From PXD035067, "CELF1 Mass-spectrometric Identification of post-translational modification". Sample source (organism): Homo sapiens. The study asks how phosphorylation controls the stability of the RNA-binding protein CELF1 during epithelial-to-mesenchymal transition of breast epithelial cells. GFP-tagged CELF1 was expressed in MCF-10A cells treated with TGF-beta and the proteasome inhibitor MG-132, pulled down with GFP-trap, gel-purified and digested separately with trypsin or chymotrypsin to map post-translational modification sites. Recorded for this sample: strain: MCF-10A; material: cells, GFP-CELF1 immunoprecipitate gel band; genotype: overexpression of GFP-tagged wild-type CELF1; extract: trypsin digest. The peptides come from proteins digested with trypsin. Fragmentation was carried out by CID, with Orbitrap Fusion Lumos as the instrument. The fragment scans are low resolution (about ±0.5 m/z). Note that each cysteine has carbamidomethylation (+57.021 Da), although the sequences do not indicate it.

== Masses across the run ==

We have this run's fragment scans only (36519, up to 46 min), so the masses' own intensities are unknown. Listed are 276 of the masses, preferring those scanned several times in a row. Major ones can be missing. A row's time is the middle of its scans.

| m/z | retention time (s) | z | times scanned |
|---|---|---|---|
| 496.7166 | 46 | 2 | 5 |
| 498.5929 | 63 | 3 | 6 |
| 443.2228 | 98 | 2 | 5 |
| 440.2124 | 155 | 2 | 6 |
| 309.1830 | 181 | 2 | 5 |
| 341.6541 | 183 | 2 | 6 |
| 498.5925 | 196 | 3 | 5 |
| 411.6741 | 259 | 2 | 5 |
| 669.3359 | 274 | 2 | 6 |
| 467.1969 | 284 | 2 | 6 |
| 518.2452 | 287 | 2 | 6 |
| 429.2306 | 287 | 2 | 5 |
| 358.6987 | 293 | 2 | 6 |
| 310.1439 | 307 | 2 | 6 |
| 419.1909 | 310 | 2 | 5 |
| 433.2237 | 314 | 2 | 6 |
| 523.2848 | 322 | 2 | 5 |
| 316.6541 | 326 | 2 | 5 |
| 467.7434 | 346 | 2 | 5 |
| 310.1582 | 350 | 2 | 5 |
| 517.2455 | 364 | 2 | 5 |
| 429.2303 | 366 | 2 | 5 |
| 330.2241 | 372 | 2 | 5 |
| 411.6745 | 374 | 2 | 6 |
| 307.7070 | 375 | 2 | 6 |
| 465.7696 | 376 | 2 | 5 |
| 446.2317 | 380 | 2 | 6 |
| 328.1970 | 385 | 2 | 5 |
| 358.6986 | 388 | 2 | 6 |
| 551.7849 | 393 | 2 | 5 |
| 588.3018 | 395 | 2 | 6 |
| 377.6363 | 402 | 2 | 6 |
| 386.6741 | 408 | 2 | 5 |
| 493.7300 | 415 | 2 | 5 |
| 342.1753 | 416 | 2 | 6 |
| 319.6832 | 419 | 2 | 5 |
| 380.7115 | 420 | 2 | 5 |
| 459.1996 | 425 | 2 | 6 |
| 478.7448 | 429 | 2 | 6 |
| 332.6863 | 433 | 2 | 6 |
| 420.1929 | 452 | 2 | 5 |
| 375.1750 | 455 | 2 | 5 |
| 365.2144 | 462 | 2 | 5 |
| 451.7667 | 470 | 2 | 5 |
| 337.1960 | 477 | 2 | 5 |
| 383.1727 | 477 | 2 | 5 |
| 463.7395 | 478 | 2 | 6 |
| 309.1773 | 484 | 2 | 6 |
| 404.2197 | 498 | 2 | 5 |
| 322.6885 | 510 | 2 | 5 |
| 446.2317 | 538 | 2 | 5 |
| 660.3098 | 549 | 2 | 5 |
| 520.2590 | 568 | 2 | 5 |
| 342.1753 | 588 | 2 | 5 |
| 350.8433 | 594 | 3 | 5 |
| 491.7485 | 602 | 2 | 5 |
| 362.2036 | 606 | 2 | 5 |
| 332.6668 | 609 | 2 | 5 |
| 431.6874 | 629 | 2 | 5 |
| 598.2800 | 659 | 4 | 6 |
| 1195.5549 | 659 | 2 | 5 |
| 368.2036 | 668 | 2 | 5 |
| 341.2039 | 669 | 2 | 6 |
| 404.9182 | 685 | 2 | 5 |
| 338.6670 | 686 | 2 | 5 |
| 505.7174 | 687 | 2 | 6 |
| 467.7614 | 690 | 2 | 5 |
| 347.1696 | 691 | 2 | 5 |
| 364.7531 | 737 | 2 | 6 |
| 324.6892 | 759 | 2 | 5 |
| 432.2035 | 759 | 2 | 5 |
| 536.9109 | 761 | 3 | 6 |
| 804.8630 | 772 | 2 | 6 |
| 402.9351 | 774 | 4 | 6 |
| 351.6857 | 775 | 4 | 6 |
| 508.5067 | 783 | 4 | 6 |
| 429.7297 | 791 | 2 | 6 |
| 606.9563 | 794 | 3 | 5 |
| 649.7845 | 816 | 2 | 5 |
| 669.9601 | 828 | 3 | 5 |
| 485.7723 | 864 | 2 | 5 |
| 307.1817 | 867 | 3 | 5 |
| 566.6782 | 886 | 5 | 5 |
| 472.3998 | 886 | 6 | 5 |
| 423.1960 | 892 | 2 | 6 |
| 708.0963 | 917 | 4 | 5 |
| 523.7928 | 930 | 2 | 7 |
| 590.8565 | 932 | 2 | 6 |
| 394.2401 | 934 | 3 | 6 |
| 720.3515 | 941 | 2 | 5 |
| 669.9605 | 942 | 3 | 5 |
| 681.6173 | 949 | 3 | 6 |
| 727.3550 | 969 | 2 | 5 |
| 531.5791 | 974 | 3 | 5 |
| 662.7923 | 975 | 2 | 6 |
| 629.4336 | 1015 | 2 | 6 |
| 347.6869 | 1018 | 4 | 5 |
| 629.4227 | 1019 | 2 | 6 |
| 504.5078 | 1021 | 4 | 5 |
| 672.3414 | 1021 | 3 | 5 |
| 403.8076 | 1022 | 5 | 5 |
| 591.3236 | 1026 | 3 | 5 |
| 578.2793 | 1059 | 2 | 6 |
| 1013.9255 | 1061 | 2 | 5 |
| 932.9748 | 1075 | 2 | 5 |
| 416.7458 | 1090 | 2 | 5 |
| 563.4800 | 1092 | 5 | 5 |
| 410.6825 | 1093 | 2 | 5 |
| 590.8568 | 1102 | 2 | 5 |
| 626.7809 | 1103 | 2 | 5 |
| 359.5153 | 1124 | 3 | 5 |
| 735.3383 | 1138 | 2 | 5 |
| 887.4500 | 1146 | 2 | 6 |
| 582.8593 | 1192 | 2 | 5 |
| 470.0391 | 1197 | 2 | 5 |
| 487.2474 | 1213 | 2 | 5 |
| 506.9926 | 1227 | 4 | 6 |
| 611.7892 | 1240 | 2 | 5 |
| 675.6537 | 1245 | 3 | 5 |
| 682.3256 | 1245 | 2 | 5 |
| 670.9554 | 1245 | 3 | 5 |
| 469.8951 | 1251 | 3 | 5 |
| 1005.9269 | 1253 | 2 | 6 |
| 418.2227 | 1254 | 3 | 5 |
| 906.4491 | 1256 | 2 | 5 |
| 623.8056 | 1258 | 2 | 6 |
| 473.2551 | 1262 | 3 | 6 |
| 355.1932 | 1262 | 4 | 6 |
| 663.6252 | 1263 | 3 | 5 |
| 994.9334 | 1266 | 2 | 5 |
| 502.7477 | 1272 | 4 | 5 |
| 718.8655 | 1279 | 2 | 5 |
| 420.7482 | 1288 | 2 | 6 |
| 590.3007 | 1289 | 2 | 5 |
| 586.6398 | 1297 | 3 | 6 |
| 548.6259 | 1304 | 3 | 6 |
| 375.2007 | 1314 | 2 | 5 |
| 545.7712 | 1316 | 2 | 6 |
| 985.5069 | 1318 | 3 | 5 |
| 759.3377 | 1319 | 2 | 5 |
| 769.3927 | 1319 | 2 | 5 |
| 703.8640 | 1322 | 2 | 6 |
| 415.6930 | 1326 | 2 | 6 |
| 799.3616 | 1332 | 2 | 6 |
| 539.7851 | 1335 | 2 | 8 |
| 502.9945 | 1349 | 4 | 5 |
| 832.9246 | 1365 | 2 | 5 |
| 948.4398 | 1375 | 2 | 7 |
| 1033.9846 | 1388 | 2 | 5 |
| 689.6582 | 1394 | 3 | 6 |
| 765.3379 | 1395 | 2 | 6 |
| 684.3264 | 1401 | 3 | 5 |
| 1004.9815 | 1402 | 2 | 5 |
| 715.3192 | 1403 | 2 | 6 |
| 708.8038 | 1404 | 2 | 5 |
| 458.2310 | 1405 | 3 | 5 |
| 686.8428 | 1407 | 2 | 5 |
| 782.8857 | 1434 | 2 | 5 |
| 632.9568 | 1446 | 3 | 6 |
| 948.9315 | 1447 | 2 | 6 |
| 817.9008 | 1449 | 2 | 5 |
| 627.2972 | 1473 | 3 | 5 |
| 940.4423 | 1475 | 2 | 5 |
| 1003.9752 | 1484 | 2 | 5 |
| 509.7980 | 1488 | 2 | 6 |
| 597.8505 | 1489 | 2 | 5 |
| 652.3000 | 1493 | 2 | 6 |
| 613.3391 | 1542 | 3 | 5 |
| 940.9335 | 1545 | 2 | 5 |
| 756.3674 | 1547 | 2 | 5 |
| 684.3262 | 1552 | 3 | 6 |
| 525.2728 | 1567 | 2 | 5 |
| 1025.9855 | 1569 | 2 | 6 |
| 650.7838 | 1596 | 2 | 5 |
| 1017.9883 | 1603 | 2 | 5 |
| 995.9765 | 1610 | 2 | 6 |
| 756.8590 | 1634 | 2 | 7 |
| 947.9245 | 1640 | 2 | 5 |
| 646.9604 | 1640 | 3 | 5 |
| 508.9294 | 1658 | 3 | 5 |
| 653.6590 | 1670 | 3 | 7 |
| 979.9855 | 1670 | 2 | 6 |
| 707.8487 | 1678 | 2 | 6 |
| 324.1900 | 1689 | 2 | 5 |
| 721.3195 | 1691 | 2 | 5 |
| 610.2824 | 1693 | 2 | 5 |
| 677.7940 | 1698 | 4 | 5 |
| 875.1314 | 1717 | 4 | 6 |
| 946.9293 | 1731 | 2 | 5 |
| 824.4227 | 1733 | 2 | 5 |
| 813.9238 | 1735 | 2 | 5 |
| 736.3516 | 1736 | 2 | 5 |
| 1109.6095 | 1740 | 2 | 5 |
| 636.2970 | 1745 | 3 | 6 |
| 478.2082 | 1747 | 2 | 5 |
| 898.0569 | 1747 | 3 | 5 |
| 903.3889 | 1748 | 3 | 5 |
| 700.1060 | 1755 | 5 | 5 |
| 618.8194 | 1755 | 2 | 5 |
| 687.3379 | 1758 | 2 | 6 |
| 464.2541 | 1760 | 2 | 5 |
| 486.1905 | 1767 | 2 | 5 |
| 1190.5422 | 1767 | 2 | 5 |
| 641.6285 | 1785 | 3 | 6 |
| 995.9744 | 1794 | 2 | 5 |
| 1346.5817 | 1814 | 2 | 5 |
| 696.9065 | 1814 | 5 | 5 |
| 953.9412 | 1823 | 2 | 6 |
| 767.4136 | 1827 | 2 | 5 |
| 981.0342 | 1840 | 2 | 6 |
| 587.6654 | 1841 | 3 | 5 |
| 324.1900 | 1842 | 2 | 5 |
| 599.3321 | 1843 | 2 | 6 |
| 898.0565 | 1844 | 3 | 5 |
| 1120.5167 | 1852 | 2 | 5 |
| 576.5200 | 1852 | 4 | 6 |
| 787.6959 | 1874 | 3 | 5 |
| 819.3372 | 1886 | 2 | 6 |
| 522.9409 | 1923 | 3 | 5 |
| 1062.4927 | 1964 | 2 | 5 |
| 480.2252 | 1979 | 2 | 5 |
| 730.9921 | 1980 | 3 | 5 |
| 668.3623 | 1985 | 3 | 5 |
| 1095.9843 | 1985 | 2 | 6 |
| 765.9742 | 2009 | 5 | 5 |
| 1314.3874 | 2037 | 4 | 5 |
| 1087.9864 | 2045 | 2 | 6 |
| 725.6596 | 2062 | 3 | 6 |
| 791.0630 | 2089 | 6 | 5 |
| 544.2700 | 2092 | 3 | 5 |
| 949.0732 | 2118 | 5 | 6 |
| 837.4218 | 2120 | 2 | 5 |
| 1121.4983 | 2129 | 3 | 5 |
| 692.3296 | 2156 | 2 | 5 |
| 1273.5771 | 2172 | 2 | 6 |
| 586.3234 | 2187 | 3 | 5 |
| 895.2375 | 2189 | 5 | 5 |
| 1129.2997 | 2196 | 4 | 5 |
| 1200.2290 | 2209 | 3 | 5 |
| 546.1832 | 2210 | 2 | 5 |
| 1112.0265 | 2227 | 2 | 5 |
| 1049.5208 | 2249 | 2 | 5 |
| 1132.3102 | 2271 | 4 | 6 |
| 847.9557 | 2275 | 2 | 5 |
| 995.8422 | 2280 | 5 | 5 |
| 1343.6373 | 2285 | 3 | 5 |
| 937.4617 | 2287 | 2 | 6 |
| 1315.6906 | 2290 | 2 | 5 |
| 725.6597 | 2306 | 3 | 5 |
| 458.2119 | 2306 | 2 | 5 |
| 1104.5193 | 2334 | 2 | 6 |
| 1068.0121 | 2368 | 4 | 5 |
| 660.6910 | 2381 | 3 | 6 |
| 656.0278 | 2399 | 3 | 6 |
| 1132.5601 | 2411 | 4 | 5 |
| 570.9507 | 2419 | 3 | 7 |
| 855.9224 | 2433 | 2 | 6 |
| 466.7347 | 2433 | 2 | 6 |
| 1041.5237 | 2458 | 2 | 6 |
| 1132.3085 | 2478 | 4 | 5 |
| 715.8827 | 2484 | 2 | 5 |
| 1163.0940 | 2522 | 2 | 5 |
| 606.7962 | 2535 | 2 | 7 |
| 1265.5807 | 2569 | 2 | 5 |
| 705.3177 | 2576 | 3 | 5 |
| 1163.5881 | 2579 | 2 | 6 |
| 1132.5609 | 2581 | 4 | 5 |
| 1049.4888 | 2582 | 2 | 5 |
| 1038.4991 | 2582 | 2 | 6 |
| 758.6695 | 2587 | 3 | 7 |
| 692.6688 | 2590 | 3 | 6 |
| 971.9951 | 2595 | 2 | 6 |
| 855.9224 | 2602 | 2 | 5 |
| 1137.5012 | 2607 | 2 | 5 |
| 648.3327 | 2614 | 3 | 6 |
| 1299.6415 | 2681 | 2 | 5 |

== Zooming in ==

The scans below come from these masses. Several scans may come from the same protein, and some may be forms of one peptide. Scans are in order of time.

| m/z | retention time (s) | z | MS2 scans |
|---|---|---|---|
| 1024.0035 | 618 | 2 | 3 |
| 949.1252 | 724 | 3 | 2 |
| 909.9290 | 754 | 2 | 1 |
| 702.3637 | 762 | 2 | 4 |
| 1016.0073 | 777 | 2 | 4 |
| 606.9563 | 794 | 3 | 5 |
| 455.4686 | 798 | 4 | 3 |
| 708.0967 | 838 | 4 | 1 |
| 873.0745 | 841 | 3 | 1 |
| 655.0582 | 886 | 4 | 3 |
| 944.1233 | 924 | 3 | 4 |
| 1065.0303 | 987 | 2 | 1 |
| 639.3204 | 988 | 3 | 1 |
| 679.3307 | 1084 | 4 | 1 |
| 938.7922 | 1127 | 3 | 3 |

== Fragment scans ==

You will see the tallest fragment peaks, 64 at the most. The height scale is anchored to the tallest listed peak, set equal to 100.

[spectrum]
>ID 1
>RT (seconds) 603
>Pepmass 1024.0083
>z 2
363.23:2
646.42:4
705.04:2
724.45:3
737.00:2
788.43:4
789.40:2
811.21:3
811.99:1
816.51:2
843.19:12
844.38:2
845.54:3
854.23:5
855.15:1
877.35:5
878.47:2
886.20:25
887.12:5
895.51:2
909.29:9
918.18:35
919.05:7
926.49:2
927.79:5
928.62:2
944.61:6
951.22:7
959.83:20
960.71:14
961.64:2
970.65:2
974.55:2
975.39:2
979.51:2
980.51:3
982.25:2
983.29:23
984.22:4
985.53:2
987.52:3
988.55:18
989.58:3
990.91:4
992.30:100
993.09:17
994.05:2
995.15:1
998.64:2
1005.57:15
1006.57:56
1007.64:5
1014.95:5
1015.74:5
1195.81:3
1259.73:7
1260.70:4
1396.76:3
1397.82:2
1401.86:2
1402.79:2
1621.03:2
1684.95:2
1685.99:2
Annotated peaks:
363.23	y3
646.42	y6
788.43	b7
789.40	b7 isotope
843.19	b15++
909.29	y16-H2O++ or y16-NH3++
918.18	y16++
980.51	b9-H2O
998.64	b9
1014.95	precursor-H2O++
1259.73	y11
1260.70	y11 isotope
1396.76	y12
1397.82	y12 isotope
1401.86	b12
1402.79	b12 isotope
1684.95	b15
1685.99	b15 isotope
ID: VLPGM[Oxidation]HHPIQM[Oxidation]KPADSEK
Estimated probability: 95%

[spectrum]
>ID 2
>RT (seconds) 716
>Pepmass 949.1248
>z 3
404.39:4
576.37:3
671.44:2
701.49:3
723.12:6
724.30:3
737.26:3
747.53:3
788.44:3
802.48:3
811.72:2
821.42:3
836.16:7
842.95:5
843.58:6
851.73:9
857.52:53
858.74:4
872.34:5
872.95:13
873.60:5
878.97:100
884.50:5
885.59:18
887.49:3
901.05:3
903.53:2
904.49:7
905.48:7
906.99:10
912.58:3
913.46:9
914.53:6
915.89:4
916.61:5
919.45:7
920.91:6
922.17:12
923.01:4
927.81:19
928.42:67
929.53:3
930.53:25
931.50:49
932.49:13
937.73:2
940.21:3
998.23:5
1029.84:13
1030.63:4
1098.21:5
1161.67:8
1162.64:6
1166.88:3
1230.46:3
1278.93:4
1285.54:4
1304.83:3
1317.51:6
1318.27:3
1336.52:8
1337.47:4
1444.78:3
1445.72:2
Compared with scan 1, this peptide measures about 798.35 Da heavier. The peaks in common include scan 1's b7 and b15++. Shifted by that mass: that scan's y3 to 1161.67 (y10 here), y6 to 1444.78 (y13 here).
Annotated peaks:
701.49	b12++
723.12	y13++
788.44	b7
842.95	b15++
851.73	y15-H2O++ or y15-NH3++
857.52	a8
885.59	b8
928.42	y8-NH3
929.53	y8-NH3 isotope
1029.84	y18++
1098.21	y19++
1161.67	y10
1162.64	y10 isotope
1444.78	y13
1445.72	y13 isotope
ID: VLPGM[Oxidation]HHPIQM[Oxidation]KPADSEKNNAVEDR
Estimated probability: 90%

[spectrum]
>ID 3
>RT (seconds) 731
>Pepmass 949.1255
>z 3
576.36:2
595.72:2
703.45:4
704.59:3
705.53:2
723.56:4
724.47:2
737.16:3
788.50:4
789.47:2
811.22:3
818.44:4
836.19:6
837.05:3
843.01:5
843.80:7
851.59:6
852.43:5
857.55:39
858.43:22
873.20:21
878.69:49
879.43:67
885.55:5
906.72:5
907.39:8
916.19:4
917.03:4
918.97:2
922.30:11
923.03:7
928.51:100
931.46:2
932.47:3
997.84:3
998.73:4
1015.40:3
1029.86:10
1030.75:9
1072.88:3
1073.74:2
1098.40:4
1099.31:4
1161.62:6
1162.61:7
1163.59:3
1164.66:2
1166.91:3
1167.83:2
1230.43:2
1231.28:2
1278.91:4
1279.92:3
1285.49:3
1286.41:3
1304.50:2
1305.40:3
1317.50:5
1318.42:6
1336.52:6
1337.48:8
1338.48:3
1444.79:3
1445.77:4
The same precursor as scan 2 and at about the same time. Recurring here: that scan's b7, b8, b15++, y10, y13 and y18++.
Annotated peaks:
703.45	y6
788.50	b7
789.47	b7 isotope
843.01	b15++
878.69	y23+++
885.55	b8
928.51	y8-NH3
1029.86	y18++
1161.62	y10
1444.79	y13
ID: VLPGM[Oxidation]HHPIQM[Oxidation]KPADSEKNNAVEDR
Estimated probability: 95%

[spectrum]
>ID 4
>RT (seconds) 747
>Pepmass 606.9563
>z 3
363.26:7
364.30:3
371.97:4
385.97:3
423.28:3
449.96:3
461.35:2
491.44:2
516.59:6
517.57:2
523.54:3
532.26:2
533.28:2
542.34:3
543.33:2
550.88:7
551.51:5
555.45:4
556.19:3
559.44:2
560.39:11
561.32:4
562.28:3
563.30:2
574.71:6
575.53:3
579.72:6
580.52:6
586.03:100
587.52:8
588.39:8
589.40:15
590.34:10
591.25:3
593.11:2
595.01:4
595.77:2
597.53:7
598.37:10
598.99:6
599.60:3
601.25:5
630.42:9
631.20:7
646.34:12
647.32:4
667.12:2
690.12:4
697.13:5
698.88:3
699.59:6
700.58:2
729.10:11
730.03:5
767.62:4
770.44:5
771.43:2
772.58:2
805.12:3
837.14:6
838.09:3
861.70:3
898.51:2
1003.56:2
Compared with scan 1, this peptide measures about 228.15 Da lighter. The peaks in common include that scan's y3 and y6. Shifted by that mass, divided by the ion's charge: scan 1's b7 to 560.39 (b5 here), b9 to 770.44 (b7 here), b15++ to 729.10 (b13++ here).
Annotated peaks:
363.26	y3
364.30	y3 isotope
423.28	b4
560.39	b5
561.32	b5 isotope
630.42	y11++
646.34	y6
647.32	y6 isotope
729.10	b13++
770.44	b7
771.43	b7 isotope
898.51	b8
ID: PGMHHPIQM[Oxidation]KPADSEK
Estimated probability: 99%

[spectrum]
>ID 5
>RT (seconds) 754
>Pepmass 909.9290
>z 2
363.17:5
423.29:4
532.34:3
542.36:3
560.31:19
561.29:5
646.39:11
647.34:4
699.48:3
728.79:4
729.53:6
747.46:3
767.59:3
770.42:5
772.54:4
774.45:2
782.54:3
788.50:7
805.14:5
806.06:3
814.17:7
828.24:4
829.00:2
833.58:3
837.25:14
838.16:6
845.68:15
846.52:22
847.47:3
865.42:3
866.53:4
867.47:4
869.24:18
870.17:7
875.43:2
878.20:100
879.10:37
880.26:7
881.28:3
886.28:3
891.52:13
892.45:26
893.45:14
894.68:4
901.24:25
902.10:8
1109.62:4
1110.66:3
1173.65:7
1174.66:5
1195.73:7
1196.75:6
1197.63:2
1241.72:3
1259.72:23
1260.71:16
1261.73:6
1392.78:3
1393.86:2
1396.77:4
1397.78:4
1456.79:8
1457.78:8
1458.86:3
Same neutral mass as scan 4, in a different charge state and at about the same time. Recurring here: that scan's b4, b5, b7, y3 and y6.
Annotated peaks:
363.17	y3
423.29	b4
542.36	b5-H2O
560.31	b5
561.29	b5 isotope
646.39	y6
647.34	y6 isotope
767.59	y13++
770.42	b7
774.45	y7
837.25	b15++
901.24	precursor-H2O++
1173.65	b10
1174.66	b10 isotope
1241.72	y11-H2O
1259.72	y11
1260.71	y11 isotope
1396.77	y12
1397.78	y12 isotope
1456.79	b13
1457.78	b13 isotope
ID: PGMHHPIQM[Oxidation]KPADSEK
Estimated probability: 99%

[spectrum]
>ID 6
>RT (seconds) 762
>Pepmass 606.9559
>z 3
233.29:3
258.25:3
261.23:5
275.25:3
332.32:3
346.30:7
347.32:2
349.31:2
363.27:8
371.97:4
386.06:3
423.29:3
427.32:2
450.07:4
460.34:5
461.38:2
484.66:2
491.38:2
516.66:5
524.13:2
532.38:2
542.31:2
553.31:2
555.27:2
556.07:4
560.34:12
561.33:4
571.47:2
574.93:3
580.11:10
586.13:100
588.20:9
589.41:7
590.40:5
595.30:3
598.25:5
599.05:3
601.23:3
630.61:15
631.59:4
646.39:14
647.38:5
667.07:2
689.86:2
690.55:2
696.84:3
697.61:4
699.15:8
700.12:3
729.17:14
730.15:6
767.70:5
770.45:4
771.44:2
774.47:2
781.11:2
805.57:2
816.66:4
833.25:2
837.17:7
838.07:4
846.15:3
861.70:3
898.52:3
The same precursor as scan 4 and at about the same time. Shared peaks include scan 4's b4, b5, b7, b8, b13++, y3, y6 and y11++.
Annotated peaks:
363.27	y3
423.29	b4
542.31	b5-H2O
560.34	b5
561.33	b5 isotope
630.61	y11++
646.39	y6
647.38	y6 isotope
699.15	y12++
729.17	b13++
770.45	b7
771.44	b7 isotope
774.47	y7
898.52	b8
ID: PGMHHPIQM[Oxidation]KPADSEK
Estimated probability: 99%

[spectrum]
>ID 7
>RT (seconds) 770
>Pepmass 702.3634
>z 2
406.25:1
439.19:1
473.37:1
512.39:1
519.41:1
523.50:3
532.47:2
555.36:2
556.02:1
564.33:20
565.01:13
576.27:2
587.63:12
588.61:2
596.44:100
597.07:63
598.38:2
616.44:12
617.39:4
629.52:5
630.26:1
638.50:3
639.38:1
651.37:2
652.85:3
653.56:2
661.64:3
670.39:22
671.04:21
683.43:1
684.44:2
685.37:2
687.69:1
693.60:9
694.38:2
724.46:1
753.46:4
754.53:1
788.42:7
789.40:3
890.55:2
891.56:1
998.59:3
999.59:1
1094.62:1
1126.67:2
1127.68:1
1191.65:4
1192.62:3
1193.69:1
Against scan 1, the neutral mass is about 643.29 Da lighter. Recurring here: scan 1's b7 and b9. Shifted by that mass, divided by the ion's charge: scan 1's y11 to 616.44 (y5 here), y12 to 753.46 (y6 here), y16++ to 596.44 (y10++ here).
Annotated peaks:
406.25	y3
596.44	y10++
616.44	y5
617.39	y5 isotope
651.37	b6
652.85	y11++
693.60	precursor-H2O++
753.46	y6
754.53	y6 isotope
788.42	b7
789.40	b7 isotope
890.55	y7
891.56	y7 isotope
998.59	b9
999.59	b9 isotope
1126.67	b10
1127.68	b10 isotope
1191.65	y10
1192.62	y10 isotope
ID: VLPGM[Oxidation]HHPIQMK
Estimated probability: 99%

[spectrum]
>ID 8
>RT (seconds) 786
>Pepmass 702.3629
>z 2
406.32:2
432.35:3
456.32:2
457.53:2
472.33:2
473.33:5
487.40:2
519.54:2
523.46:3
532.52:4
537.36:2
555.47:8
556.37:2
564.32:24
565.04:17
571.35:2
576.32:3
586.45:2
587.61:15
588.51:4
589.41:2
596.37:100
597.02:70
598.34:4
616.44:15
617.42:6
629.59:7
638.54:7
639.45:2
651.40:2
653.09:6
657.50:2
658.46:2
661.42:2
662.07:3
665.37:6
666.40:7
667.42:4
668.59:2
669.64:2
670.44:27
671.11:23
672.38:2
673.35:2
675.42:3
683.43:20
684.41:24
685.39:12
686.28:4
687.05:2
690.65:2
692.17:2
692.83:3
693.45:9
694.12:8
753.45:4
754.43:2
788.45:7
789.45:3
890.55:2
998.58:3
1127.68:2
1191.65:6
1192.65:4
The same precursor as scan 7 and at about the same time. Recurring here: scan 7's b7, b9, y3, y5, y6, y7, y10 and y10++.
Annotated peaks:
406.32	y3
596.37	y10++
598.34	y5-H2O
616.44	y5
617.42	y5 isotope
651.40	b6
693.45	precursor-H2O++
753.45	y6
754.43	y6 isotope
788.45	b7
789.45	b7 isotope
890.55	y7
998.58	b9
1191.65	y10
1192.65	y10 isotope
ID: VLPGM[Oxidation]HHPIQMK
Estimated probability: 98%

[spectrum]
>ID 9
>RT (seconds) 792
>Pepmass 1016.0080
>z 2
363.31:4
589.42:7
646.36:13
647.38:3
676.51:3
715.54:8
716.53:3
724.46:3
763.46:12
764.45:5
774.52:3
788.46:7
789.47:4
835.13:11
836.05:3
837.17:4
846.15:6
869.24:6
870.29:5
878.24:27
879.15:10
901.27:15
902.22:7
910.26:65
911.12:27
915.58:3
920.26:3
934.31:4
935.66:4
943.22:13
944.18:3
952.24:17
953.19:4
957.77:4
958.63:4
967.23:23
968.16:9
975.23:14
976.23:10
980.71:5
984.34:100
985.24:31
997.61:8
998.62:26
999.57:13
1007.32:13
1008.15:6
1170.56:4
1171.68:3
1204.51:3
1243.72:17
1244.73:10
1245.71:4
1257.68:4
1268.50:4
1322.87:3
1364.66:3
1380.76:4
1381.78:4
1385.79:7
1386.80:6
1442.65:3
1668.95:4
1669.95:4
Against scan 1, the neutral mass is about 16.00 Da lighter. The peaks in common include scan 1's b7, b9, y3 and y6. Moved by the same mass, divided by the ion's charge: scan 1's b12 to 1385.79, b15 to 1668.95, b15++ to 835.13, y11 to 1243.72, y12 to 1380.76.
Annotated peaks:
363.31	y3
646.36	y6
647.38	y6 isotope
774.52	y7
788.46	b7
789.47	b7 isotope
835.13	b15++
901.27	y16-H2O++
910.26	y16++
943.22	b17++
980.71	b9-H2O
998.62	b9
999.57	b9 isotope
1007.32	precursor-H2O++
1243.72	y11
1244.73	y11 isotope
1257.68	b11
1380.76	y12
1381.78	y12 isotope
1385.79	b12
1386.80	b12 isotope
1668.95	b15
1669.95	b15 isotope
ID: VLPGM[Oxidation]HHPIQMKPADSEK
Estimated probability: 98%

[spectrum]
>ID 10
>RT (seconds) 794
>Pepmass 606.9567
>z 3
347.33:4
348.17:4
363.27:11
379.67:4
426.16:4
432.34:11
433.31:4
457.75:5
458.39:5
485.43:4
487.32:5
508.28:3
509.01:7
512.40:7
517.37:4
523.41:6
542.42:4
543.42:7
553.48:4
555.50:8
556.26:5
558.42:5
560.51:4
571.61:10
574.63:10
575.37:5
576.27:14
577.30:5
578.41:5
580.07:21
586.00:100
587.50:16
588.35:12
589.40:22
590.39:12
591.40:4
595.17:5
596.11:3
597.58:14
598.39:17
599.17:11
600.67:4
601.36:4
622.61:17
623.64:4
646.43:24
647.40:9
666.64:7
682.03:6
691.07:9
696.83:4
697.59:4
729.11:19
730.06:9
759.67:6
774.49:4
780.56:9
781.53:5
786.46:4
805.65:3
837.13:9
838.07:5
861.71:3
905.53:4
Same precursor as scan 4. A modification may sit on another residue here, which would move the fragments between the two sites. The peaks in common include scan 4's b13++, y3 and y6.
Annotated peaks:
363.27	y3
576.27	b5
577.30	b5 isotope
587.50	b10++
622.61	y11++
646.43	y6
647.40	y6 isotope
691.07	y12++
729.11	b13++
774.49	y7
786.46	b7
837.13	b15++
905.53	y8
ID: PGM[Oxidation]HHPIQMKPADSEK
Estimated probability: 98%

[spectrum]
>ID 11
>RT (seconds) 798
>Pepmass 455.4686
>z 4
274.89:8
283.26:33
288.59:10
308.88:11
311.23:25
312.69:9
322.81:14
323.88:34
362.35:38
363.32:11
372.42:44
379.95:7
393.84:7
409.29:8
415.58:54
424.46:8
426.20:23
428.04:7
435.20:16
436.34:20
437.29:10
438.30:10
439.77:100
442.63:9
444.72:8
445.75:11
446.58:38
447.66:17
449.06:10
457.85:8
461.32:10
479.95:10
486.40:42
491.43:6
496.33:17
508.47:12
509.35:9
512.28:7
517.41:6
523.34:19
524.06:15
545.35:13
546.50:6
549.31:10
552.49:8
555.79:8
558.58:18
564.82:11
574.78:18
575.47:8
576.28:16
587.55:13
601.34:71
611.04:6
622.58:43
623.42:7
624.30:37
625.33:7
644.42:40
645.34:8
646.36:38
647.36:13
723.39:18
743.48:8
The same neutral mass as scan 10, at another charge and at about the same time. Shared peaks include scan 10's b5, b10++, y6 and y11++.
Annotated peaks:
288.59	b5++
323.88	y6++
393.84	b7++
415.58	y11+++
457.85	b8++
486.40	b13+++
517.41	y9++
523.34	b9++
549.31	y5
576.28	b5
587.55	b10++
622.58	y11++
646.36	y6
647.36	y6 isotope
ID: PGM[Oxidation]HHPIQMKPADSEK
Estimated probability: 95%

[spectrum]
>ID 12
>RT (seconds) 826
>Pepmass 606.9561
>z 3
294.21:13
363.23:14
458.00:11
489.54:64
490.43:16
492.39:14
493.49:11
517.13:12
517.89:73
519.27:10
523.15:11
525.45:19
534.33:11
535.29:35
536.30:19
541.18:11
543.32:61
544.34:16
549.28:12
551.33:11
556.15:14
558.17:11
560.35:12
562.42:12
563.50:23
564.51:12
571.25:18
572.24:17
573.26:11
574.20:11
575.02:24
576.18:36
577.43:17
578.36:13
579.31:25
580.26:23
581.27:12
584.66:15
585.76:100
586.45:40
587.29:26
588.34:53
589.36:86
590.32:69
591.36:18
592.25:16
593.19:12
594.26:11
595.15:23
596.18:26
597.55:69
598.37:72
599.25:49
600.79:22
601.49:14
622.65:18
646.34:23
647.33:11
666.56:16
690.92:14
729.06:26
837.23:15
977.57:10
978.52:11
The same precursor as scan 6. A modification may sit on another residue here, which would move the fragments between the two sites. Recurring here: that scan's b13++, y3 and y6.
Annotated peaks:
363.23	y3
458.00	b8++
523.15	b9++
549.28	y5
576.18	b5
622.65	y11++
646.34	y6
647.33	y6 isotope
690.92	y12++
729.06	b13++
ID: PGM[Oxidation]HHPIQMKPADSEK
Estimated probability: 85%
Alternative assignments: none of these (confidence 15%)

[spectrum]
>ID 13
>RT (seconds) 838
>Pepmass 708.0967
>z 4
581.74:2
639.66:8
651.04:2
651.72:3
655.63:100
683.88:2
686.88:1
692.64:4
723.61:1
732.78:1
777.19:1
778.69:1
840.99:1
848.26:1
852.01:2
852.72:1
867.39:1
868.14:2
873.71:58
Annotated peaks: none made
ID: VLPGM[Oxidation]HHPIQMKPADSEKNNAVEDR
Estimated probability: 35%
Alternative assignments: VLPGMHHPIQM[Oxidation]KPADSEKNNAVEDR (confidence 25%); none of these (confidence 40%)
The doubt is over which residue is modified.

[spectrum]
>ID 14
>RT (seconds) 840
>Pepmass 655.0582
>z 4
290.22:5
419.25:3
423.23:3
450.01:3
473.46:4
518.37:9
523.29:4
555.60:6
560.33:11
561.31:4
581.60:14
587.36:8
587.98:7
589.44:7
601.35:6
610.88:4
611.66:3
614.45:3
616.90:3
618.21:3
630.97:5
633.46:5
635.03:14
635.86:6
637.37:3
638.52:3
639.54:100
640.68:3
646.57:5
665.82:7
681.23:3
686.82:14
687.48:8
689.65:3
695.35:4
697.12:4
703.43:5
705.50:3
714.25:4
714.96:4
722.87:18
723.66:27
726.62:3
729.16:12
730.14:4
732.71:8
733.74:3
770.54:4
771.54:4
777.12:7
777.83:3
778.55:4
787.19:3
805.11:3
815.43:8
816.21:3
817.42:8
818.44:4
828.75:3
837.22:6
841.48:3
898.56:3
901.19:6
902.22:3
Compared with scan 2, this peptide measures about 228.15 Da lighter. Recurring here: that scan's y13++. Moved by the same mass, divided by the ion's charge: scan 2's b7 to 560.33 (b5 here), b15++ to 729.16 (b13++ here).
Annotated peaks:
290.22	y2
419.25	y3
423.23	b4
518.37	y4
560.33	b5
561.31	b5 isotope
581.60	y10++
589.44	y5
686.82	y18+++
703.43	y6
722.87	y13++
729.16	b13++
732.71	y19+++
770.54	b7
817.42	y7
818.44	y7 isotope
898.56	b8
ID: PGMHHPIQM[Oxidation]KPADSEKNNAVEDR
Estimated probability: 98%

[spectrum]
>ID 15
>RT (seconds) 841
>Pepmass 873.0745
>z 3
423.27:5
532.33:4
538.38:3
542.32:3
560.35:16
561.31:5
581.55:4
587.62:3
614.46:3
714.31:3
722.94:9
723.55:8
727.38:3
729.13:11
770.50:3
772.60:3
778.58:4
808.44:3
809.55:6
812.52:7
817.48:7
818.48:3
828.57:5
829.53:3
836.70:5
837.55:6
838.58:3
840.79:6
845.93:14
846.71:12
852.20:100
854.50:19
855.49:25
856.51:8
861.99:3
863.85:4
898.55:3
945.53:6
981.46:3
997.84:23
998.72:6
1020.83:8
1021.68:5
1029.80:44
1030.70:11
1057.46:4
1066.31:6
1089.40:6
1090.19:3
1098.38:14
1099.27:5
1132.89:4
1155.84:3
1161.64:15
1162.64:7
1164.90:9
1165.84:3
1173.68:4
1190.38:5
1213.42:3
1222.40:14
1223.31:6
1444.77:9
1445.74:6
Same neutral mass as scan 14, at another charge and at about the same time. Shared peaks include scan 14's b4, b5, b7, b8, b13++, y7 and y13++.
Annotated peaks:
423.27	b4
542.32	b5-H2O
560.35	b5
561.31	b5 isotope
722.94	y13++
729.13	b13++
770.50	b7
817.48	y7
818.48	y7 isotope
898.55	b8
945.53	y8
1029.80	y18++
1098.38	y19++
1161.64	y10
1162.64	y10 isotope
1164.90	b21++
1173.68	b10
1222.40	b22++
1444.77	y13
1445.74	y13 isotope
ID: PGMHHPIQM[Oxidation]KPADSEKNNAVEDR
Estimated probability: 98%

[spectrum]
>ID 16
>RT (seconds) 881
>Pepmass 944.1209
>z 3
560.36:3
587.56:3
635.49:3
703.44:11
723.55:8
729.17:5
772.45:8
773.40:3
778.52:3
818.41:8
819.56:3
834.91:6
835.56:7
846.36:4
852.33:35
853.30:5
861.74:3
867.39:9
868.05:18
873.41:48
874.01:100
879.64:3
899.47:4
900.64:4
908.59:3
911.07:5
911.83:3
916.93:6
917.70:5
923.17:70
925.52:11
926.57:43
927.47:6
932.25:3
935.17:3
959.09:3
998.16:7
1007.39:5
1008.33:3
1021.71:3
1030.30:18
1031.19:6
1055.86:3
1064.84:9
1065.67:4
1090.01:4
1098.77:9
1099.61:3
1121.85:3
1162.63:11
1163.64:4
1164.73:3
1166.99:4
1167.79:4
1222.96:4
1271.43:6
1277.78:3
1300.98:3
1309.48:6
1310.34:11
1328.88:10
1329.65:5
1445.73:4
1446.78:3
Relative to scan 3, this peptide measures about 15.01 Da lighter. Recurring here: that scan's y6 and y18++. Moved by the same mass, divided by the ion's charge: scan 3's y23+++ to 873.41.
Annotated peaks:
635.49	b6
703.44	y6
723.55	y13++
772.45	b7
773.40	b7 isotope
818.41	y7
819.56	y7 isotope
873.41	y23+++
1030.30	y18++
1064.84	b19++
1098.77	y19++
1162.63	y10
1163.64	y10 isotope
1328.88	b24++
1445.73	y13
1446.78	y13 isotope
ID: VLPGMHHPIQM[Oxidation]KPADSEKN[Deamidated]NAVEDR
Estimated probability: 80%
Alternative assignments: VLPGMHHPIQM[Oxidation]KPADSEKNN[Deamidated]AVEDR (confidence 15%)
The doubt is over which residue is modified.

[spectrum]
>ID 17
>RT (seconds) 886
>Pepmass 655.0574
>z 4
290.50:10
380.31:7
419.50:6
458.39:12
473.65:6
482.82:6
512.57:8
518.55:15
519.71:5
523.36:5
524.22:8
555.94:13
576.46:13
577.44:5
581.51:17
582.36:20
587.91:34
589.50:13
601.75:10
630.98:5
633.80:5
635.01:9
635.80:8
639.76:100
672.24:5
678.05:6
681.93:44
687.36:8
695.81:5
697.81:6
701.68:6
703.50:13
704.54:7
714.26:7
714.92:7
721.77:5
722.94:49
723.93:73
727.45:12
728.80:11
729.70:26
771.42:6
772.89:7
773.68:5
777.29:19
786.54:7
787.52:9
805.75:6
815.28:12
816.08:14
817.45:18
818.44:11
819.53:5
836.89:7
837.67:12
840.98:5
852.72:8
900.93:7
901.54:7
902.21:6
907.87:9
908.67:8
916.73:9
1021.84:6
The same precursor as scan 14. A modification may sit on another residue here, which would move the fragments between the two sites. Recurring here: that scan's y2, y3, y4, y5, y6, y7, y10++ and y13++.
Annotated peaks:
290.50	y2
419.50	y3
518.55	y4
519.71	y4 isotope
576.46	b5
577.44	b5 isotope
581.51	y10++
589.50	y5
703.50	y6
704.54	y6 isotope
722.94	y13++
727.45	y19+++
786.54	b7
817.45	y7
818.44	y7 isotope
852.72	y15++
916.73	y16++
1021.84	y18++
ID: PGM[Oxidation]HHPIQMKPADSEKNNAVEDR
Estimated probability: 75%
Alternative assignments: PGMHHPIQM[Oxidation]KPADSEKNNAVEDR (confidence 20%)
The doubt is over which residue is modified.

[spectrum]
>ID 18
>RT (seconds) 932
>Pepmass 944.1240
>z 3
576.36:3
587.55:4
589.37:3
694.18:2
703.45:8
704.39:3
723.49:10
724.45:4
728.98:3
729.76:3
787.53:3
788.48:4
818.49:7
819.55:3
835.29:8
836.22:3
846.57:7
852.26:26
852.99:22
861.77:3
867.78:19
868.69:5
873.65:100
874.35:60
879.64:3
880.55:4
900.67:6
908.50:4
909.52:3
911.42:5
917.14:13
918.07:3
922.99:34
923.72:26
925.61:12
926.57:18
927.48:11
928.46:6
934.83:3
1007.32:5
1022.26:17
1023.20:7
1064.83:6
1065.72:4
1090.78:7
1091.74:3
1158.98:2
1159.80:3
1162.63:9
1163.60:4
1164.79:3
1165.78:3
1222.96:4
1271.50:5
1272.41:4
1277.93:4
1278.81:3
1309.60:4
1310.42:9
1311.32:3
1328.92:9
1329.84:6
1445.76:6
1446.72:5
Relative to scan 2, the neutral mass is about 15.00 Da lighter. Recurring here: that scan's b7 and y13++. Moved by the same mass, divided by the ion's charge: that scan's b15++ to 835.29, y18++ to 1022.26, y19++ to 1090.78.
Annotated peaks:
589.37	y5
703.45	y6
704.39	y6 isotope
723.49	y13++
787.53	y14++
788.48	b7
818.49	y7
819.55	y7 isotope
835.29	b15++
852.99	y15++
873.65	y23+++
917.14	y16++
1007.32	b18++
1022.26	y18++
1064.83	b19++
1090.78	y19++
1162.63	y10
1163.60	y10 isotope
1328.92	b24++
1445.76	y13
1446.72	y13 isotope
ID: VLPGM[Oxidation]HHPIQMKPADSEKN[Deamidated]NAVEDR
Estimated probability: 60%
Alternative assignments: VLPGM[Oxidation]HHPIQMKPADSEKNN[Deamidated]AVEDR (confidence 35%)
The doubt is over which residue is modified.

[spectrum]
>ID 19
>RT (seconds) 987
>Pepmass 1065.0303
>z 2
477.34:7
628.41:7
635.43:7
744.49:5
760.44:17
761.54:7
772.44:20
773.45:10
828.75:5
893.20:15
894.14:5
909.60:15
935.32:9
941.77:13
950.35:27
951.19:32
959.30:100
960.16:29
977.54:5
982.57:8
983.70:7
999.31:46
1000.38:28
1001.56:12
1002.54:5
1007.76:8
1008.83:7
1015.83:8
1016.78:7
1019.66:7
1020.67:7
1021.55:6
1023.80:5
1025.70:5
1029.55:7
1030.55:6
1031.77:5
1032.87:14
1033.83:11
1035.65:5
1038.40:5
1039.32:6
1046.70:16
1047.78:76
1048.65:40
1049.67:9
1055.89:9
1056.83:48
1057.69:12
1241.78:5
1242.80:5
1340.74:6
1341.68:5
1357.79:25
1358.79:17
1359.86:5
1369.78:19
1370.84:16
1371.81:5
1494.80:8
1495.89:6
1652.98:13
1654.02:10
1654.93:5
Annotated peaks:
477.34	y4
635.43	b6
744.49	a7
760.44	y7
761.54	y7 isotope
772.44	b7
773.45	b7 isotope
935.32	b17++
959.30	y17++
982.57	b9
999.31	b18++
1015.83	y18++
1019.66	y9
1055.89	precursor-H2O++
1241.78	b11
1340.74	y12-NH3
1341.68	y12-NH3 isotope
1357.79	y12
1358.79	y12 isotope
1369.78	b12
1370.84	b12 isotope
1494.80	y13
1495.89	y13 isotope
1652.98	b15
1654.02	b15 isotope
ID: VLPGMHHPIQMKPADSEKN
Estimated probability: 99%

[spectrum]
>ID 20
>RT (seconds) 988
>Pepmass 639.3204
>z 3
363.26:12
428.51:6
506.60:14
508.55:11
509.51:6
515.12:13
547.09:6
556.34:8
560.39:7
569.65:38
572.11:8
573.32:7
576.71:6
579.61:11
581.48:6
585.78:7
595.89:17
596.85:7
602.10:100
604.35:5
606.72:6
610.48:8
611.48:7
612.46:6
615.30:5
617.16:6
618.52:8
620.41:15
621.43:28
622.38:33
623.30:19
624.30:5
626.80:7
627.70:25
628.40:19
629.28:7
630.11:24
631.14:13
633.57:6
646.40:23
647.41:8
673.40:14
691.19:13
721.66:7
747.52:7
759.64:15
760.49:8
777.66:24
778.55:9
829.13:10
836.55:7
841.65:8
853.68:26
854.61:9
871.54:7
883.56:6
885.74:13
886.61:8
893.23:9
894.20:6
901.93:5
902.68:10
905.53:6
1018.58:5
Relative to scan 10, this peptide measures about 97.09 Da heavier. Shared peaks include that scan's y3, y6, y8, y11++ and y12++. Moved by the same mass, divided by the ion's charge: scan 10's b5 to 673.40 (b6 here), b7 to 883.56 (b8 here), b13++ to 777.66 (b14++ here), b15++ to 885.74 (b16++ here).
Annotated peaks:
363.26	y3
506.60	b9++
569.65	y15+++
572.11	b10++
602.10	y16+++
622.38	y11++
628.40	y6-H2O
629.28	y6-H2O isotope
646.40	y6
647.41	y6 isotope
673.40	b6
691.19	y12++
759.64	y13++
777.66	b14++
853.68	y15++
883.56	b8
885.74	b16++
905.53	y8
ID: LPGMHHPIQMKPADSEK
Estimated probability: 99%

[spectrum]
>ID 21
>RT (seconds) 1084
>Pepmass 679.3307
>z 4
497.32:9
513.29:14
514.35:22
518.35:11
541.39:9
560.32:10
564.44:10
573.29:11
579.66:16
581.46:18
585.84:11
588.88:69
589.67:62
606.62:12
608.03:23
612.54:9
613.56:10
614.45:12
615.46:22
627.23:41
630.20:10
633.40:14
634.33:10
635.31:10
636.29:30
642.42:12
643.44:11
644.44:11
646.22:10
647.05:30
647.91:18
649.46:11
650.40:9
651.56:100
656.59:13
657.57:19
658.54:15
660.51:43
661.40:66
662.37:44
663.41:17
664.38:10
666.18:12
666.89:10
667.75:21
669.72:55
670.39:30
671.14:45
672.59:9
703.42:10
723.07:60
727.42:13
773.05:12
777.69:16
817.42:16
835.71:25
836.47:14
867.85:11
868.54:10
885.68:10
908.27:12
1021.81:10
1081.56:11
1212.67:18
Relative to scan 20, this peptide measures about 798.35 Da heavier. Recurring here: scan 20's b14++ and b16++. Moved by the same mass, divided by the ion's charge: scan 20's y11++ to 1021.81 (y18++ here).
Annotated peaks:
518.35	y4
581.46	y10++
636.29	b11++
703.42	y6
723.07	y13++
777.69	b14++
817.42	y7
885.68	b16++
1021.81	y18++
ID: LPGMHHPIQMKPADSEKNNAVEDR
Estimated probability: 99%

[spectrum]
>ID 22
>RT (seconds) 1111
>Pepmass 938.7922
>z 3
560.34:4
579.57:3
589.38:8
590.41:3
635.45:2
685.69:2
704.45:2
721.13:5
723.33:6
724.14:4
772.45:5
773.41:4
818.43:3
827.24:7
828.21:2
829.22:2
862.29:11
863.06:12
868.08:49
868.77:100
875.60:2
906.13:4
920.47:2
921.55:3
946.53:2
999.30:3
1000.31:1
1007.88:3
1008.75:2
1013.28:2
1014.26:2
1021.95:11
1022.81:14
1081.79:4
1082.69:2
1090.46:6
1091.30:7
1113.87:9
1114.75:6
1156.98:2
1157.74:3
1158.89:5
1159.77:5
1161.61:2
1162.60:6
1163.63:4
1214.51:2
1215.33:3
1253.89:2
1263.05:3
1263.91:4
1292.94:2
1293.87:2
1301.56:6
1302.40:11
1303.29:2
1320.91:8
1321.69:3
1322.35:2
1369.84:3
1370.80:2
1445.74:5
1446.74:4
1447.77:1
Relative to scan 19, this peptide measures about 685.31 Da heavier. Shared peaks include scan 19's b6, b7, b12 and b18++. Shifted by that mass: scan 19's y4 to 1162.60 (y10 here), y7 to 1445.74 (y13 here).
Annotated peaks:
589.38	y5
590.41	y5 isotope
635.45	b6
723.33	y13++
772.45	b7
818.43	y7
868.08	y23+++
999.30	b18++
1021.95	y18++
1113.87	b20++
1162.60	y10
1163.63	y10 isotope
1320.91	b24++
1369.84	b12
1370.80	b12 isotope
1445.74	y13
1446.74	y13 isotope
ID: VLPGMHHPIQMKPADSEKNN[Deamidated]AVEDR
Estimated probability: 85%
Alternative assignments: VLPGMHHPIQMKPADSEKN[Deamidated]NAVEDR (confidence 10%)
The doubt is over which residue is modified.

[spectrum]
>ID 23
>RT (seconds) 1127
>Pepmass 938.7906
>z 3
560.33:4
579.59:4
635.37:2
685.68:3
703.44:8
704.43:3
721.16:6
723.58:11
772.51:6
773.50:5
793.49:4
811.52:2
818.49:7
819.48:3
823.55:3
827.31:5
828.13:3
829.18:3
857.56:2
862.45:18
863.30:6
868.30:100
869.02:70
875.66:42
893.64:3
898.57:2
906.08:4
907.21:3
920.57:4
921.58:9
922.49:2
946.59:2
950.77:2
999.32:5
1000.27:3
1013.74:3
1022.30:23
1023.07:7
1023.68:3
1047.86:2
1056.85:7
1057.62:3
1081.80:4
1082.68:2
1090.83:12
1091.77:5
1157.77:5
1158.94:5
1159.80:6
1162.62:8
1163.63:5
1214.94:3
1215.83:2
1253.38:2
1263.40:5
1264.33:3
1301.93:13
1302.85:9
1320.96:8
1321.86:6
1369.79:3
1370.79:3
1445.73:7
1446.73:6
Same precursor as scan 22 and at about the same time. A modification may sit on another residue here, which would move the fragments between the two sites. Recurring here: scan 22's b12, b24++, y7, y10, y13, y13++, y18++ and y23+++.
Annotated peaks:
635.37	b6
703.44	y6
704.43	y6 isotope
723.58	y13++
772.51	b7
818.49	y7
819.48	y7 isotope
868.30	y23+++
946.59	y8
1022.30	y18++
1090.83	y19++
1162.62	y10
1163.63	y10 isotope
1263.40	b23++
1301.93	y23++
1320.96	b24++
1369.79	b12
1370.79	b12 isotope
1445.73	y13
1446.73	y13 isotope
ID: VLPGMHHPIQMKPADSEKN[Deamidated]NAVEDR
Estimated probability: 65%
Alternative assignments: VLPGMHHPIQMKPADSEKNN[Deamidated]AVEDR (confidence 30%)
The doubt is over which residue is modified.

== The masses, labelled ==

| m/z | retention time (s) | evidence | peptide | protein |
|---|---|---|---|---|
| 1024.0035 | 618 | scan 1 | VLPGM[Oxidation]HHPIQM[Oxidation]KPADSEK | CELF1 |
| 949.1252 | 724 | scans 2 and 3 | VLPGM[Oxidation]HHPIQM[Oxidation]KPADSEKNNAVEDR | CELF1 |
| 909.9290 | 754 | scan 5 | PGMHHPIQM[Oxidation]KPADSEK | CELF1 (or a close relative) |
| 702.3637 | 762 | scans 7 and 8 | VLPGM[Oxidation]HHPIQMK | CELF1 |
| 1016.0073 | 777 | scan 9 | VLPGM[Oxidation]HHPIQMKPADSEK | CELF1 |
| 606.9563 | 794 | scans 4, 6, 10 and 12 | PGMHHPIQM[Oxidation]KPADSEK | CELF1 (or a close relative) |
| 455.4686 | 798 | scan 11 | PGM[Oxidation]HHPIQMKPADSEK | CELF1 (or a close relative) |
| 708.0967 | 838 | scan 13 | VLPGM[Oxidation]HHPIQMKPADSEKNNAVEDR (only a guess) | CELF1, if the peptide is right |
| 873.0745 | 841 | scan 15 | PGMHHPIQM[Oxidation]KPADSEKNNAVEDR | CELF1 |
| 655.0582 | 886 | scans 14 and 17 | PGMHHPIQM[Oxidation]KPADSEKNNAVEDR | CELF1 |
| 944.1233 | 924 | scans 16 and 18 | VLPGMHHPIQM[Oxidation]KPADSEKN[Deamidated]NAVEDR (site uncertain) | CELF1 |
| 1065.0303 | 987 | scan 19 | VLPGMHHPIQMKPADSEKN | CELF1 |
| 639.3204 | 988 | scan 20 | LPGMHHPIQMKPADSEK | CELF1 (or a close relative) |
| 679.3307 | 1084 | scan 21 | LPGMHHPIQMKPADSEKNNAVEDR | CELF1 |
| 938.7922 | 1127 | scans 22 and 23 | VLPGMHHPIQMKPADSEKNN[Deamidated]AVEDR (site uncertain) | CELF1 |

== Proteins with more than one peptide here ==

- Scans 1, 2, 3, 4, 5, 6, 7, 8, 9, 10, 11, 12, 14, 15, 16, 17, 18, 19, 20, 21, 22 and 23: 8 peptides of CUGBP Elav-like family member 1 (CELF1, Q92879). These scans cover residues 84-108 of its 486 residues. 2 of the peptides could also come from a close relative. Scan 13 may belong here too.